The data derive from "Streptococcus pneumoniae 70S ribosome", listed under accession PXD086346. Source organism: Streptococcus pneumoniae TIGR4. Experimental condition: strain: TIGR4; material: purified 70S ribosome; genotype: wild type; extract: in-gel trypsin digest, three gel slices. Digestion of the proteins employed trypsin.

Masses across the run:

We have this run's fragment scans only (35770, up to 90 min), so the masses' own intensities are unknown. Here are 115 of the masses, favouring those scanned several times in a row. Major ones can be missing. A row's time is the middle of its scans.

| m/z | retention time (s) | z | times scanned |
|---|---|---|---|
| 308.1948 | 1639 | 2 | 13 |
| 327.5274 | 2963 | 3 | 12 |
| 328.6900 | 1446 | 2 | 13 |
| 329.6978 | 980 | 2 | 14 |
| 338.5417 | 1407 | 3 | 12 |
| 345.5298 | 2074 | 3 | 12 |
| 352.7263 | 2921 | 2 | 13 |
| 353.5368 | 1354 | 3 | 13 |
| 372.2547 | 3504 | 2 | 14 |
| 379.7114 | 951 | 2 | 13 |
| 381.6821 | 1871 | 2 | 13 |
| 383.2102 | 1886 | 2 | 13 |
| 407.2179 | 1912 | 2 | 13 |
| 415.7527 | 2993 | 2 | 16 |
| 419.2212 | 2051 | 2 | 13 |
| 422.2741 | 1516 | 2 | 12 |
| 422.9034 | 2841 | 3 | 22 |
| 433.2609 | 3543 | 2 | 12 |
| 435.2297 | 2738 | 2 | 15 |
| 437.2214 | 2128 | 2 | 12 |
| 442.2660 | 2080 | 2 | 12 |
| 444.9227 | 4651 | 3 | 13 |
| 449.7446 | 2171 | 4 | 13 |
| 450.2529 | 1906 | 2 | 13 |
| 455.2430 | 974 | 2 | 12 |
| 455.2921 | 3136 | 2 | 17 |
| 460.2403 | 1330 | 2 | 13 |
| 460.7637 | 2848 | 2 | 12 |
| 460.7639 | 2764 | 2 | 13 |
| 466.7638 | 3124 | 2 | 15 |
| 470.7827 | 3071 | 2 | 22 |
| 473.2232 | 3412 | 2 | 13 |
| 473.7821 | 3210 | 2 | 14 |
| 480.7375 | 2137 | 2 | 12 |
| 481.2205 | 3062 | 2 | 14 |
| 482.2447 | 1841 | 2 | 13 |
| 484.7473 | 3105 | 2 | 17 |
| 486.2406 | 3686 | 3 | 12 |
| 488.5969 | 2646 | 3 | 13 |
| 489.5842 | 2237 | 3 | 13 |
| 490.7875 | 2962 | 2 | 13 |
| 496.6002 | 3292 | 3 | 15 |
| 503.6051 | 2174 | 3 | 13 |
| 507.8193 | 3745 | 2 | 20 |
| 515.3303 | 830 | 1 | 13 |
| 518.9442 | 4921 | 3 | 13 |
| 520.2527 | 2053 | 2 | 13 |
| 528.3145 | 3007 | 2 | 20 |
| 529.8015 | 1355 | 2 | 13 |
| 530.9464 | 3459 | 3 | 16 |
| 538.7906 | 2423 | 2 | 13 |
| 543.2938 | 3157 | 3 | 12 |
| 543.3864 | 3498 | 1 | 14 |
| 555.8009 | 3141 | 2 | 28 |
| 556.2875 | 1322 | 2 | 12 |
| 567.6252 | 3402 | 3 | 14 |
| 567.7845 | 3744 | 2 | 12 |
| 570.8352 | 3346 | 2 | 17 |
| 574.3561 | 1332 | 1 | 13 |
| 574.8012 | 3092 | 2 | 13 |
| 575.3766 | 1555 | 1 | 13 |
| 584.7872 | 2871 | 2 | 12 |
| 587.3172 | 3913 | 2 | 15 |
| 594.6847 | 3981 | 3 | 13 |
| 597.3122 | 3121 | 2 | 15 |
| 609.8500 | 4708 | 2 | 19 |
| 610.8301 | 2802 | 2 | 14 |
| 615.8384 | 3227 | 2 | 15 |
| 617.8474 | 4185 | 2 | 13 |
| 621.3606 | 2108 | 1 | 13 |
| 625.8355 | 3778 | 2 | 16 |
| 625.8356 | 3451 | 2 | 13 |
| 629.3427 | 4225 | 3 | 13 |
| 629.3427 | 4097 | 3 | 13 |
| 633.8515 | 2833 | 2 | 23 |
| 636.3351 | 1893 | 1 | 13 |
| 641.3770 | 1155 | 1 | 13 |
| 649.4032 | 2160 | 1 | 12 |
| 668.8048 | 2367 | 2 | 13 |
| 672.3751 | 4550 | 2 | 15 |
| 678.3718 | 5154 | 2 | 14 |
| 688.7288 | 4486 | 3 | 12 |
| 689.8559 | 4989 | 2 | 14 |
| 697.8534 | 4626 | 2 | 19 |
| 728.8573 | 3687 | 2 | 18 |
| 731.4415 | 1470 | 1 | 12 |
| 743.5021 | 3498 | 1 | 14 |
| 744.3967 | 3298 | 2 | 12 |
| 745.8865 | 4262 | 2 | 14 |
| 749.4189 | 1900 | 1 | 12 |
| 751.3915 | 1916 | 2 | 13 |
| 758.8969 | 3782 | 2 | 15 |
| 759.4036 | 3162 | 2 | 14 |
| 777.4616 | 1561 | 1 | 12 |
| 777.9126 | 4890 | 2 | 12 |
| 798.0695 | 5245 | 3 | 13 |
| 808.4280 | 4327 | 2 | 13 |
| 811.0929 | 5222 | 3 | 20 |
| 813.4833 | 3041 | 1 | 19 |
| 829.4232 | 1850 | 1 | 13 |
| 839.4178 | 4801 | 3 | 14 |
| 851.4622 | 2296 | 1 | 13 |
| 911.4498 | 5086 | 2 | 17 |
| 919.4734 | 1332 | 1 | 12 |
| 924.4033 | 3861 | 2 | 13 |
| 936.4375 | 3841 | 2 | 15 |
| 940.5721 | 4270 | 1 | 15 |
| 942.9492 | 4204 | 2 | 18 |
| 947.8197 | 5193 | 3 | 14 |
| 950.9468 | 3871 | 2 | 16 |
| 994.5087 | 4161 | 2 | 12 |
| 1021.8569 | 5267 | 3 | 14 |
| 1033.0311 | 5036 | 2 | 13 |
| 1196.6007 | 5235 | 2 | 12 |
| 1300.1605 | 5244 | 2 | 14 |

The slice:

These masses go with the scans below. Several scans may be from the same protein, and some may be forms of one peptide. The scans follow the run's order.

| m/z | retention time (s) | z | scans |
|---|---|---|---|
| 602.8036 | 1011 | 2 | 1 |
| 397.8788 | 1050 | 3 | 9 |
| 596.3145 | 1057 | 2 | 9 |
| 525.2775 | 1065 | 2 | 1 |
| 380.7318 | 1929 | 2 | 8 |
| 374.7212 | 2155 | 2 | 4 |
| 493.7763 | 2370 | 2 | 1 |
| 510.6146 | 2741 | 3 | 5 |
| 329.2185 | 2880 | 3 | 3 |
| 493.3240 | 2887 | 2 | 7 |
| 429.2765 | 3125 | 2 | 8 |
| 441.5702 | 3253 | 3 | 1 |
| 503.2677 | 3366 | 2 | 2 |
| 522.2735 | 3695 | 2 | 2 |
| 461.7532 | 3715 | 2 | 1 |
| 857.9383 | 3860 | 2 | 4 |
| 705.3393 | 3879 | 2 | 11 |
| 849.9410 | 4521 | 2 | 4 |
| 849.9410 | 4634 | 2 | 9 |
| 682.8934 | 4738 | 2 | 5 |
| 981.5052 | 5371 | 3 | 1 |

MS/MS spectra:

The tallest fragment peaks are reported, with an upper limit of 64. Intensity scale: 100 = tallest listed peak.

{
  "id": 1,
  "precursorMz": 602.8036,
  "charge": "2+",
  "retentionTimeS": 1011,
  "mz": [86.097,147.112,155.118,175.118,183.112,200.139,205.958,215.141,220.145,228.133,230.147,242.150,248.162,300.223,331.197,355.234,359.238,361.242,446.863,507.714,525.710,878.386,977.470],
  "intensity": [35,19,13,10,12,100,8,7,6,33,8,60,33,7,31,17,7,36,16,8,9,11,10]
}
Top candidate: NIVNAC(cam)TTPSK
Probability: 90%
From: Polysaccharide transporter (SP_0356, A0A0H2UNM3)
Annotated peaks: a2 = 200.14 | immonium L/I = 86.10 | b2 = 228.13 | y3 = 331.20 | y1 = 147.11 | y9 = 977.47

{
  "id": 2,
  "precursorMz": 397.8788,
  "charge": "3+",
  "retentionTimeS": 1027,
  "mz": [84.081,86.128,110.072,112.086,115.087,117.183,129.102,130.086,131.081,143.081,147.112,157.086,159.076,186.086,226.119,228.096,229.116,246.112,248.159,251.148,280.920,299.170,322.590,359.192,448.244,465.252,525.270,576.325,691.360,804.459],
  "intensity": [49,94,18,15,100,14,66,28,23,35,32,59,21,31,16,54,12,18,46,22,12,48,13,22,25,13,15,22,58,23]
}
Top candidate: AASSAIDKAETK
Probability: 99%
From: Small ribosomal subunit protein bS20 (rpsT, Q97RH7)
Annotated peaks: a2 = 115.09 | y1-H2O = 129.10 | y6 = 691.36 | immonium K-NH3 = 84.08 | y2 = 248.16 | b2 = 143.08 | y1 = 147.11 | y1-NH3 = 130.09 | y4 = 448.24 | y7 = 804.46 | AS-CO internal = 131.08 | y5 = 576.33 | y3-H2O = 359.19 | AS internal = 159.08 | y10^2 = 525.27 | ID internal = 229.12

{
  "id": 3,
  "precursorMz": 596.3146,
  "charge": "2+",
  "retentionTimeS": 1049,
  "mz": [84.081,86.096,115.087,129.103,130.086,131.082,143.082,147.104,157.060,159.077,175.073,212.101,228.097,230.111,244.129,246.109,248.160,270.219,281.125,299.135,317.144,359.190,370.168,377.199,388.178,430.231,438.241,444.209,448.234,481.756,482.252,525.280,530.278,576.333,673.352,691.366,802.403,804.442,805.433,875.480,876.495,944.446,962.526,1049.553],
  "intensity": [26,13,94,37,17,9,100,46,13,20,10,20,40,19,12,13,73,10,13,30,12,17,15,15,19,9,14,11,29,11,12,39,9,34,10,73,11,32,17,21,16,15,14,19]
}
The same neutral mass as scan 2, in a different charge state and at about the same time. The peaks in common include scan 2's b2, y2, y4, y5, y6, y7 and y10^2.
Top candidate: AASSAIDKAETK
Probability: 99%
From: Small ribosomal subunit protein bS20 (rpsT, Q97RH7)
Annotated peaks: b2 = 143.08 | a2 = 115.09 | y6 = 691.37 | y2 = 248.16 | ASS-H2O internal = 228.10 | y10^2 = 525.28 | y1-H2O = 129.10 | y5 = 576.33 | y7 = 804.44 | b4-H2O = 299.14 | y4 = 448.23 | immonium K-NH3 = 84.08 | y8 = 875.48 | AS internal = 159.08 | b3-H2O = 212.10 | b3 = 230.11 | b5 = 388.18 | y10 = 1049.55 | y3-H2O = 359.19 | y1-NH3 = 130.09 | y3 = 377.20 | b5-H2O = 370.17 | y9 = 962.53 | y8^2 = 438.24 | immonium L/I = 86.10 | ASS internal = 246.11 | DK internal = 244.13 | b4 = 317.14 | DKAE internal = 444.21 | y9^2 = 481.76 | y6-H2O = 673.35 | AS-CO internal = 131.08 | y4-H2O = 430.23

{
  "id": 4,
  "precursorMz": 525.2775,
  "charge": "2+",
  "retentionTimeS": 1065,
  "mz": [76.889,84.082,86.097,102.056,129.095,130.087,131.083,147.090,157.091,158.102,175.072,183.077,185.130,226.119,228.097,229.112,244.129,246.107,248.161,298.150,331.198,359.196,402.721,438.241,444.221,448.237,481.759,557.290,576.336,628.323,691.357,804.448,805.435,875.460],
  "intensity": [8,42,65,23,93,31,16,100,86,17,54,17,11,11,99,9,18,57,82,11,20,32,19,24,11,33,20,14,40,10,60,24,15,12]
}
Relative to scan 2, this peptide measures about 142.07 Da lighter. The peaks in common include that scan's y2, y4, y5, y6 and y7.
Top candidate: SSAIDKAETK
Probability: 99%
From: Small ribosomal subunit protein bS20 (rpsT, Q97RH7)
Annotated peaks: b3-H2O = 228.10 | y2 = 248.16 | immonium L/I = 86.10 | y6 = 691.36 | b3 = 246.11 | b2 = 175.07 | immonium K-NH3 = 84.08 | y5 = 576.34 | y4 = 448.24 | b4 = 359.20 | y1-NH3 = 130.09 | y8^2 = 438.24 | y7 = 804.45 | immonium E = 102.06 | y9^2 = 481.76 | a4 = 331.20 | y7^2 = 402.72 | DK internal = 244.13

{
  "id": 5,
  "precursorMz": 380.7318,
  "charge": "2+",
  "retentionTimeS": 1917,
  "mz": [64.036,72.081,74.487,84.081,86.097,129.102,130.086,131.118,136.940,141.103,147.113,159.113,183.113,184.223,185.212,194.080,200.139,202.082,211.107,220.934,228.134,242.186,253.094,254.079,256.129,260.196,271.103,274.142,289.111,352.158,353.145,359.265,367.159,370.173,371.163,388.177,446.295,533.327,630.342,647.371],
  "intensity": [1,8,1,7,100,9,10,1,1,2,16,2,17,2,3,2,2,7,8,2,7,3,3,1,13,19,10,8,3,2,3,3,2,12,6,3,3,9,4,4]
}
Top candidate: LNSSVIK
Probability: 99%
From: Large ribosomal subunit protein uL30 (rpmD, Q97SU4)
Annotated peaks: immonium L/I = 86.10 | y2 = 260.20 | y1 = 147.11 | SSV-H2O internal = 256.13 | y1-NH3 = 130.09 | y1-H2O = 129.10 | y5 = 533.33 | b2-NH3 = 211.11 | SSV internal = 274.14 | immonium V = 72.08 | immonium K-NH3 = 84.08 | NS internal = 202.08 | b2 = 228.13 | y6-NH3 = 630.34 | y6 = 647.37 | y2-H2O = 242.19 | y3 = 359.27 | y4 = 446.30 | a2 = 200.14

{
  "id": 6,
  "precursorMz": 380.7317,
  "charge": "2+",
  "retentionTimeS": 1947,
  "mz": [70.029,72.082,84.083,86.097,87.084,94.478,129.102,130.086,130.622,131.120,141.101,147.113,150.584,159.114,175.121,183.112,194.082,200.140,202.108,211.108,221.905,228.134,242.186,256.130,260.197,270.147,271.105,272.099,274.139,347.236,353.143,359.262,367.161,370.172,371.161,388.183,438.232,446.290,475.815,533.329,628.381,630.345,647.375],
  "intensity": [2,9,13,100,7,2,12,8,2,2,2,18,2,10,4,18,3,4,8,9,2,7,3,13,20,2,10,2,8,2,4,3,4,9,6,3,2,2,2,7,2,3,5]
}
Same precursor as scan 5 and at about the same time. Shared peaks include that scan's b2, y1, y2, y3, y5 and y6.
Top candidate: LNSSVIK
Probability: 99%
From: Large ribosomal subunit protein uL30 (rpmD, Q97SU4)
Annotated peaks: immonium L/I = 86.10 | y2 = 260.20 | y1 = 147.11 | SSV-H2O internal = 256.13 | y1-H2O = 129.10 | b2-NH3 = 211.11 | immonium V = 72.08 | y1-NH3 = 130.09 | SSV internal = 274.14 | b2 = 228.13 | y5 = 533.33 | y6 = 647.38 | a2 = 200.14 | NSSV internal = 388.18 | y3 = 359.26 | y2-H2O = 242.19 | y6-NH3 = 630.35

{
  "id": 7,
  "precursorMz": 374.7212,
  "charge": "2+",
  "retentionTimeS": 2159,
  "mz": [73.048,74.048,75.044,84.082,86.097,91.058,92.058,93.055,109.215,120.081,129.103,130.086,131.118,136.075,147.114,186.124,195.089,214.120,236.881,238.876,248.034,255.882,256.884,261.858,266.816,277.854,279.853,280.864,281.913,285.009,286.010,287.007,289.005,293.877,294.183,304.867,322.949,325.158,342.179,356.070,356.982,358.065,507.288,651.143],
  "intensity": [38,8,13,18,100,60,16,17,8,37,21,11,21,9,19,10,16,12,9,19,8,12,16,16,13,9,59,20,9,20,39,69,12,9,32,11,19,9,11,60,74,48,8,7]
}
Top candidate: unknown

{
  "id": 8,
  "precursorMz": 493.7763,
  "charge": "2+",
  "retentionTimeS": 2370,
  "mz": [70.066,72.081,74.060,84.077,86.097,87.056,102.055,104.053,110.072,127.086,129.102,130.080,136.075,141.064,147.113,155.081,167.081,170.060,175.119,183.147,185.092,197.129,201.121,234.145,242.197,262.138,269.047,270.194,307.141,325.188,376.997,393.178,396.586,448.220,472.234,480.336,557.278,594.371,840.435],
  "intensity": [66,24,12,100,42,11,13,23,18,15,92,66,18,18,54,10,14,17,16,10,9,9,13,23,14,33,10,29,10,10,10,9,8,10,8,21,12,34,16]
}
Top candidate: RIPLNMDK
Probability: 99%
From: Probable multidrug resistance protein NorM (norM, Q97QN5)
Annotated peaks: y1-H2O = 129.10 | immonium P = 70.07 | y1 = 147.11 | immonium L/I = 86.10 | b5 = 594.37 | y2 = 262.14 | b2 = 270.19 | immonium M = 104.05 | b4 = 480.34 | b7 = 840.44 | a2 = 242.20 | immonium N = 87.06 | PLN internal = 325.19 | y3 = 393.18

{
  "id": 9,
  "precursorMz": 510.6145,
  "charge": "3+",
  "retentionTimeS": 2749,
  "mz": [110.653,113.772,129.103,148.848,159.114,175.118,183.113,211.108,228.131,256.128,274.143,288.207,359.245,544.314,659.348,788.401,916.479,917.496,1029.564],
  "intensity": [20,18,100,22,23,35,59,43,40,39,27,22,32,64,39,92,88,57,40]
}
Against scan 5, the neutral mass is about 769.37 Da heavier. Recurring here: that scan's b2. Moved by the same mass: that scan's y1 to 916.48 (y8 here), y2 to 1029.56 (y9 here).
Top candidate: LNSSVIKEDNAAIR
Probability: 99%
From: Large ribosomal subunit protein uL30 (rpmD, Q97SU4)
Annotated peaks: y7 = 788.40 | y8 = 916.48 | y5 = 544.31 | b2-NH3 = 211.11 | b2 = 228.13 | y9 = 1029.56 | y6 = 659.35 | y1 = 175.12 | y3 = 359.25 | y2 = 288.21

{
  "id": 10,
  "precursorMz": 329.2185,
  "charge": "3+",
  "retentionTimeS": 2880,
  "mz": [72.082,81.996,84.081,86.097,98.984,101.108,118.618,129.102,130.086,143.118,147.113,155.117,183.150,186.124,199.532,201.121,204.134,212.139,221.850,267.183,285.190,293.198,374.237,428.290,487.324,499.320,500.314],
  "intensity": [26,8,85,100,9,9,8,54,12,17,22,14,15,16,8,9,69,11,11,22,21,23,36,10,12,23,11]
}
Top candidate: KTVVALGLGK
Probability: 99%
From: Large ribosomal subunit protein uL30 (rpmD, Q97SU4)
Annotated peaks: immonium L/I = 86.10 | immonium K-NH3 = 84.08 | y2 = 204.13 | y1-H2O = 129.10 | y4 = 374.24 | immonium V = 72.08 | b5 = 499.32 | y1 = 147.11 | y2-H2O = 186.12 | y1-NH3 = 130.09 | y5 = 487.32 | b2-H2O = 212.14 | b4 = 428.29 | a1 = 101.11

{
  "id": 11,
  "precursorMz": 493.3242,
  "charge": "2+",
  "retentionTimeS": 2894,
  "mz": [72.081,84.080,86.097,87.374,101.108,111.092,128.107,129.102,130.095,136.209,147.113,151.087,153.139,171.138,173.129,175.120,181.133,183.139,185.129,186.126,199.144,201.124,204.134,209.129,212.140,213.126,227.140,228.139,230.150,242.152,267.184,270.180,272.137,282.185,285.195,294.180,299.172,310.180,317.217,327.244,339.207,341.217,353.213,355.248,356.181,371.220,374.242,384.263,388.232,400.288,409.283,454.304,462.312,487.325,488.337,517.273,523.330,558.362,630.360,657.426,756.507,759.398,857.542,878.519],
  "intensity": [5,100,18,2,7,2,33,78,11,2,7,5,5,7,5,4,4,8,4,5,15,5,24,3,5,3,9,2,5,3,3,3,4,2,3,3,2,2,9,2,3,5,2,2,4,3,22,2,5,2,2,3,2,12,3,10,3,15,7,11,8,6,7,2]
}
Same neutral mass as scan 10, at another charge and at about the same time. The peaks in common include scan 10's y1, y2, y4 and y5.
Top candidate: KTVVALGLGK
Probability: 99%
From: Large ribosomal subunit protein uL30 (rpmD, Q97SU4)
Annotated peaks: immonium K-NH3 = 84.08 | y1-H2O = 129.10 | y2 = 204.13 | y4 = 374.24 | immonium L/I = 86.10 | y6 = 558.36 | y5 = 487.33 | y7 = 657.43 | y3 = 317.22 | y8 = 756.51 | y1 = 147.11 | a1 = 101.11 | y9 = 857.54 | y2-H2O = 186.13 | immonium V = 72.08 | b2 = 230.15 | b2-H2O = 212.14 | VALG internal = 341.22 | VVA internal = 270.18 | b2-NH3 = 213.13 | ALG internal = 242.15

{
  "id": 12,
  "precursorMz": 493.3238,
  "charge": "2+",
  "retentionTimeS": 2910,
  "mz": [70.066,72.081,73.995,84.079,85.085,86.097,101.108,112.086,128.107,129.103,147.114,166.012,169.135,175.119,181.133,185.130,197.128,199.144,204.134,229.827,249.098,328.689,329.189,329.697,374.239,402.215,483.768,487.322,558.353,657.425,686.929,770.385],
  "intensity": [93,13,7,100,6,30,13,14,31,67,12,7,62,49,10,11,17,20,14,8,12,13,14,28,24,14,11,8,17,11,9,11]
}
The same neutral mass as scan 10, in a different charge state. Shared peaks include that scan's y1, y2, y4 and y5.
Top candidate: KTVVALGLGK
Probability: 99%
From: Large ribosomal subunit protein uL30 (rpmD, Q97SU4)
Annotated peaks: y1-H2O = 129.10 | immonium L/I = 86.10 | y4 = 374.24 | y6 = 558.35 | y2 = 204.13 | a1 = 101.11 | immonium V = 72.08 | y1 = 147.11 | y7 = 657.43 | y5 = 487.32

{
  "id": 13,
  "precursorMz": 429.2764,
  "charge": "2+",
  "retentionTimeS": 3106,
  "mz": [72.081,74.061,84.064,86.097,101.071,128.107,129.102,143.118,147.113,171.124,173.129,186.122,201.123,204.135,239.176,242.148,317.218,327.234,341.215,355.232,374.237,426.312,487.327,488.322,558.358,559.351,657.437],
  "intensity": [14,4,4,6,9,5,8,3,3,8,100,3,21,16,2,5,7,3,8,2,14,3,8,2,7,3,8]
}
Relative to scan 12, the neutral mass is about 128.09 Da lighter. Shared peaks include that scan's y1, y2, y4, y5, y6 and y7.
Top candidate: TVVALGLGK
Probability: 99%
From: Large ribosomal subunit protein uL30 (rpmD, Q97SU4)
Annotated peaks: a2 = 173.13 | b2 = 201.12 | y2 = 204.14 | immonium V = 72.08 | y4 = 374.24 | y5 = 487.33 | y1-H2O = 129.10 | y7 = 657.44 | y3 = 317.22 | y6 = 558.36 | immonium L/I = 86.10 | ALG internal = 242.15 | a1 = 74.06 | y1 = 147.11 | y2-H2O = 186.12 | ALGL internal = 355.23

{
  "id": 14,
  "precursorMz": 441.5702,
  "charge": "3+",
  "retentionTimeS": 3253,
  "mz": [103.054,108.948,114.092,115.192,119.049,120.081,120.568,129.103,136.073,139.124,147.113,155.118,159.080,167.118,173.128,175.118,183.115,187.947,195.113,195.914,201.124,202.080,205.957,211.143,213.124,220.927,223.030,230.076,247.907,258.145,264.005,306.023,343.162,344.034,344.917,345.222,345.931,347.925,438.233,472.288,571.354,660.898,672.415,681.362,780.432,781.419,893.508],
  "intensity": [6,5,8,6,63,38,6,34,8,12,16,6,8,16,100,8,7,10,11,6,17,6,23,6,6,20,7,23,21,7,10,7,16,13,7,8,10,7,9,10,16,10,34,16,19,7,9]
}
Top candidate: SLNDLVDKYQK
Probability: 99%
From: Uncharacterized protein (SP_2093, A0A0H2US03)
Annotated peaks: a2 = 173.13 | y1-H2O = 129.10 | y6 = 780.43 | b2 = 201.12 | y1 = 147.11 | LND internal = 343.16 | y5 = 681.36 | y7 = 893.51 | y3 = 438.23 | immonium Y = 136.07 | y2-NH3 = 258.15 | b2-H2O = 183.12

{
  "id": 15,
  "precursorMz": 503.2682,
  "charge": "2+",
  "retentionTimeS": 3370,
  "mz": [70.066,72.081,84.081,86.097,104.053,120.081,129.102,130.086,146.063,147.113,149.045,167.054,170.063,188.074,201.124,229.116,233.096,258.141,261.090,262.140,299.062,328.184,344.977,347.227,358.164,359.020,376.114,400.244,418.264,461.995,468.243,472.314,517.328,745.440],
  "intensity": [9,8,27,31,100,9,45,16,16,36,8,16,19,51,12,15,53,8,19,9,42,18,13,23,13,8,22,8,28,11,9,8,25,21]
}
Top candidate: MEDIVASIK
Probability: 99%
From: ATP-dependent 6-phosphofructokinase (pfkA, Q97RC6)
Annotated peaks: immonium M = 104.05 | a2 = 233.10 | y1-H2O = 129.10 | y1 = 147.11 | immonium L/I = 86.10 | y4 = 418.26 | immonium K-NH3 = 84.08 | y5 = 517.33 | y3 = 347.23 | b3 = 376.11 | y7 = 745.44 | b2 = 261.09 | DIV internal = 328.18 | y1-NH3 = 130.09 | DI internal = 229.12 | y4-NH3^2 = 201.12 | VAS internal = 258.14 | immonium V = 72.08

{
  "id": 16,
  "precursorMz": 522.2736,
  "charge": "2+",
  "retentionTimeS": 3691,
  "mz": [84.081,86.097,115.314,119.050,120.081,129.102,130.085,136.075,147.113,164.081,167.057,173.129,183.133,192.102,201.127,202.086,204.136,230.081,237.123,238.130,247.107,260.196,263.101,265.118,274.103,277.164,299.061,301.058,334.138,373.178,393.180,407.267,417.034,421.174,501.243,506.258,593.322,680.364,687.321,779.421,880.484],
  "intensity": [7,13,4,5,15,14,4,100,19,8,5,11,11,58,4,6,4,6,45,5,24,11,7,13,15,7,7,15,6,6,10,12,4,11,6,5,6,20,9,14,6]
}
Top candidate: YTVSADFLK
Probability: 99%
From: Polysaccharide transporter (SP_0356, A0A0H2UNM3)
Annotated peaks: immonium Y = 136.08 | a2 = 237.12 | b2-H2O = 247.11 | y6 = 680.36 | y1 = 147.11 | SAD internal = 274.10 | immonium F = 120.08 | y1-H2O = 129.10 | y7 = 779.42 | immonium L/I = 86.10 | b2 = 265.12 | y3 = 407.27 | SADF internal = 421.17 | y2 = 260.20 | immonium K-NH3 = 84.08 | DF internal = 263.10 | y8 = 880.48 | y5 = 593.32 | ADF internal = 334.14 | y1-NH3 = 130.09

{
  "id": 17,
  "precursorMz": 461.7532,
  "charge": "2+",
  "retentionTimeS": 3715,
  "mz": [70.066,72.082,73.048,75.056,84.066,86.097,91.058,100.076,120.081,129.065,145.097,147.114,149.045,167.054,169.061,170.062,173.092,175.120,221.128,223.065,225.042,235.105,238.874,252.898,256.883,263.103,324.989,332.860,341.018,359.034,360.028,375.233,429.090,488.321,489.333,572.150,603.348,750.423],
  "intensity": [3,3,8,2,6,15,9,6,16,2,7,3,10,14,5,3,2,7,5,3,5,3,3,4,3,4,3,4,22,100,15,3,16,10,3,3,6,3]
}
Top candidate: ATFDLSLR
Probability: 99%
From: Aminopeptidase (pepN, A0A0H2UPC7)
Annotated peaks: immonium F = 120.08 | immonium L/I = 86.10 | y4 = 488.32 | a2 = 145.10 | y1 = 175.12 | y5 = 603.35 | y6 = 750.42 | y3 = 375.23 | b2 = 173.09

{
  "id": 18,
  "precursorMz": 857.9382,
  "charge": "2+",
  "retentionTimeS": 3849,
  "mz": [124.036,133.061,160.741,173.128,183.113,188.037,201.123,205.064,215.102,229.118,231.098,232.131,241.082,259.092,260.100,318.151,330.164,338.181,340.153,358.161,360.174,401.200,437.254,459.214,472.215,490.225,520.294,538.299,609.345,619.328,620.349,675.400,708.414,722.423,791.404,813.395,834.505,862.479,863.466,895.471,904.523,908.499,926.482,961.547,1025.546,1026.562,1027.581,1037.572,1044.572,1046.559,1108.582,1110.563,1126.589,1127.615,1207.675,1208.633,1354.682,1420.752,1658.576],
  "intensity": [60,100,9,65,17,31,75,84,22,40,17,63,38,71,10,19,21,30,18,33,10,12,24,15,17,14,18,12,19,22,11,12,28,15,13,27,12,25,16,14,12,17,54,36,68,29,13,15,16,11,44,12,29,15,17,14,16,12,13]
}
Top candidate: GM(ox)ITAVSHLVTVEEVN
Probability: 98%
From: Large ribosomal subunit protein uL30 (rpmD, Q97SU4)
Annotated peaks: y1 = 133.06 | b2 = 205.06 | b10 = 1025.55 | y2 = 232.13 | b9 = 926.48 | b11-H2O = 1108.58 | b10-CH4SO = 961.55 | VEE internal = 358.16 | SHL internal = 338.18 | b11 = 1126.59 | b8 = 813.40 | b9-CH4SO = 862.48 | VSHL internal = 437.25 | y2-NH3 = 215.10 | TVE internal = 330.16 | b3 = 318.15 | VEE-H2O internal = 340.15 | b5-H2O = 472.22 | b13 = 1354.68 | y11-NH3 = 1208.63 | b5 = 490.23

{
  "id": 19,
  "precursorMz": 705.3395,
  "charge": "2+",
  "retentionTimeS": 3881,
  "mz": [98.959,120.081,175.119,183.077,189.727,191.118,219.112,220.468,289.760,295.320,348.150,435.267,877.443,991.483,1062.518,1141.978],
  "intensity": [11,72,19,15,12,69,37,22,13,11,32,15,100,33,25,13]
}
Top candidate: AFEANPSEELFR
Probability: 99%
From: Small ribosomal subunit protein bS20 (rpsT, Q97RH7)
Annotated peaks: y7 = 877.44 | immonium F = 120.08 | a2 = 191.12 | b2 = 219.11 | y8 = 991.48 | b3 = 348.15 | y9 = 1062.52 | y1 = 175.12 | y3 = 435.27

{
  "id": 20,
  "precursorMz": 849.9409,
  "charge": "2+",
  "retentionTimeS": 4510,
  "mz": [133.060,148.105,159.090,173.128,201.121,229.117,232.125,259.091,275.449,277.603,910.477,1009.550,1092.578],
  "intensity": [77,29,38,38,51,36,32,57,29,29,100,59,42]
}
Compared with scan 18, this peptide measures about 15.99 Da lighter. Shared peaks include that scan's y1 and y2. Shifted by that mass: that scan's b9 to 910.48, b10 to 1009.55.
Top candidate: GMITAVSHLVTVEEVN
Probability: 90%
From: Large ribosomal subunit protein uL30 (rpmD, Q97SU4)
Annotated peaks: b9 = 910.48 | y1 = 133.06 | b10 = 1009.55 | EE internal = 259.09 | b11-H2O = 1092.58 | VE internal = 229.12 | y2 = 232.13

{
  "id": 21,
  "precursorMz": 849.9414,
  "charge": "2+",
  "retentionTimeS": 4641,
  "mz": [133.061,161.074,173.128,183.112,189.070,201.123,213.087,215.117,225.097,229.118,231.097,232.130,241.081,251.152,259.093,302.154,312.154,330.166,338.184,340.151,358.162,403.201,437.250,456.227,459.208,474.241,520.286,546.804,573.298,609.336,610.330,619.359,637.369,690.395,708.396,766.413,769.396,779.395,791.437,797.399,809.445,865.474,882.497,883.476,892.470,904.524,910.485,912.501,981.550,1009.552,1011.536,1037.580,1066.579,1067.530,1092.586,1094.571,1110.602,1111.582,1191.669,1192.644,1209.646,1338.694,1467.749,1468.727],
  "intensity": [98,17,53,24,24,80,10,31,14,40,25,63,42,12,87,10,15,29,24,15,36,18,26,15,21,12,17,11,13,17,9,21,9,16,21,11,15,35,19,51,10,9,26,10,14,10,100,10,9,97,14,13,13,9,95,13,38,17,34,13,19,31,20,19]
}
Same precursor as scan 20, but 2 min later. The peaks in common include that scan's b9, b10, y1 and y2.
Top candidate: GMITAVSHLVTVEEVN
Probability: 99%
From: Large ribosomal subunit protein uL30 (rpmD, Q97SU4)
Annotated peaks: b9 = 910.49 | y1 = 133.06 | b10 = 1009.55 | b11-H2O = 1092.59 | EE internal = 259.09 | VT internal = 201.12 | y2 = 232.13 | VT-CO internal = 173.13 | b8 = 797.40 | EE-H2O internal = 241.08 | VE internal = 229.12 | b11 = 1110.60 | VEE internal = 358.16 | b8-H2O = 779.40 | b12-H2O = 1191.67 | TVE internal = 330.17 | VSHL internal = 437.25 | EE-CO internal = 231.10 | b2 = 189.07 | SHL internal = 338.18 | VT-H2O internal = 183.11 | TVEE internal = 459.21 | b14 = 1467.75 | b4 = 403.20 | a2 = 161.07 | VEE-H2O internal = 340.15 | b5-H2O = 456.23 | TVE-H2O internal = 312.15 | SH internal = 225.10 | b9-H2O = 892.47 | HL internal = 251.15 | b5 = 474.24 | b11-H2O^2 = 546.80 | b3 = 302.15 | a10 = 981.55

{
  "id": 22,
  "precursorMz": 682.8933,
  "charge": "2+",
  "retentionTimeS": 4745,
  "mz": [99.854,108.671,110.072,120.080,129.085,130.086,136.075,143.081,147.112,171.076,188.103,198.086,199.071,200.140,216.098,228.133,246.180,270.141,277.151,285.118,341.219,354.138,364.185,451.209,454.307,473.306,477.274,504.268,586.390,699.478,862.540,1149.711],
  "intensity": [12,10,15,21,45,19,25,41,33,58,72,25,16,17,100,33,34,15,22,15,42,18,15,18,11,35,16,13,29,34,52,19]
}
Top candidate: NTSSLYILNIVK
Probability: 99%
From: Polysaccharide transporter (SP_0356, A0A0H2UNM3)
Annotated peaks: b2 = 216.10 | a2 = 188.10 | y7 = 862.54 | ILN internal = 341.22 | y4 = 473.31 | y2 = 246.18 | y6 = 699.48 | LN internal = 228.13 | y1 = 147.11 | y5 = 586.39 | b2-H2O = 198.09 | immonium Y = 136.08 | y1-NH3 = 130.09 | LN-CO internal = 200.14 | b2-NH3 = 199.07 | b3-H2O = 285.12 | SLY internal = 364.19

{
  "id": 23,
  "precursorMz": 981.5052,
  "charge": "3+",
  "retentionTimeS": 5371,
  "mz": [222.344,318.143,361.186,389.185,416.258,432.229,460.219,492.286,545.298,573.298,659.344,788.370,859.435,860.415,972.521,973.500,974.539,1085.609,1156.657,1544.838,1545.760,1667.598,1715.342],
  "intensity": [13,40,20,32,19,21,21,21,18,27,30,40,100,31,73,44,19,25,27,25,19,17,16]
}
Top candidate: GLPDTLETESIEIPGYAALLAENEGALR
Probability: 60%
Alternative assignments: anything else (confidence 40%)
From: Aminopeptidase (pepN, A0A0H2UPC7), if the peptide is right
Annotated peaks: y8 = 859.44 | y9 = 972.52 | PGY internal = 318.14 | PGYA internal = 389.19 | y6 = 659.34 | y10 = 1085.61 | PGYAA internal = 460.22 | y4 = 416.26 | y5 = 545.30

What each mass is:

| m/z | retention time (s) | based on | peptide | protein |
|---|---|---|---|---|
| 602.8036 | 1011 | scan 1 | NIVNAC(cam)TTPSK | Polysaccharide transporter (A0A0H2UNM3) |
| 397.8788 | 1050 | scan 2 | AASSAIDKAETK | rpsT |
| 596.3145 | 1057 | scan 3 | AASSAIDKAETK | rpsT |
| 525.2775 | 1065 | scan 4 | SSAIDKAETK | rpsT |
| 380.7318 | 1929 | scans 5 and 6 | LNSSVIK | rpmD |
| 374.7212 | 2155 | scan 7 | unassigned | - |
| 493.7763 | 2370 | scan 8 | RIPLNMDK | norM |
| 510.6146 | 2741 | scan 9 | LNSSVIKEDNAAIR | rpmD |
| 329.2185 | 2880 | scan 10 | KTVVALGLGK | rpmD |
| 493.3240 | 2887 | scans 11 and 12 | KTVVALGLGK | rpmD |
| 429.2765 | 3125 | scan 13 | TVVALGLGK | rpmD |
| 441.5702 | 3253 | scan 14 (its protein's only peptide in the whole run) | SLNDLVDKYQK | Uncharacterized protein (A0A0H2US03) (rests on one peptide) |
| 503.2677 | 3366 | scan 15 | MEDIVASIK | pfkA |
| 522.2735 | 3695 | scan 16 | YTVSADFLK | Polysaccharide transporter (A0A0H2UNM3) |
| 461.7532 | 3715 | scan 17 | ATFDLSLR | pepN |
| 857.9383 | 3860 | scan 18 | GM(ox)ITAVSHLVTVEEVN | rpmD |
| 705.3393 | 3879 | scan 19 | AFEANPSEELFR | rpsT |
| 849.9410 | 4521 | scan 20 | GMITAVSHLVTVEEVN | rpmD |
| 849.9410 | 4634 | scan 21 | GMITAVSHLVTVEEVN | rpmD |
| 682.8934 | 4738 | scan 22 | NTSSLYILNIVK | Polysaccharide transporter (A0A0H2UNM3) |
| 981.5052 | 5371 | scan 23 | GLPDTLETESIEIPGYAALLAENEGALR (uncertain) | pepN, if the peptide is right |

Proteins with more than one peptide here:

- Scans 1, 16 and 22: 3 peptides of Polysaccharide transporter (SP_0356, A0A0H2UNM3). These scans cover residues 11-22, 70-80 and 317-325 of its 413 residues.
- Scans 2, 3, 4 and 19: 3 peptides of Small ribosomal subunit protein bS20 (rpsT, Q97RH7). These scans cover residues 34-57 of its 78 residues.
- Scans 5, 6, 9, 10, 11, 12, 13, 18, 20 and 21: 5 peptides of Large ribosomal subunit protein uL30 (rpmD, Q97SU4). These scans cover residues 21-60 of its 60 residues.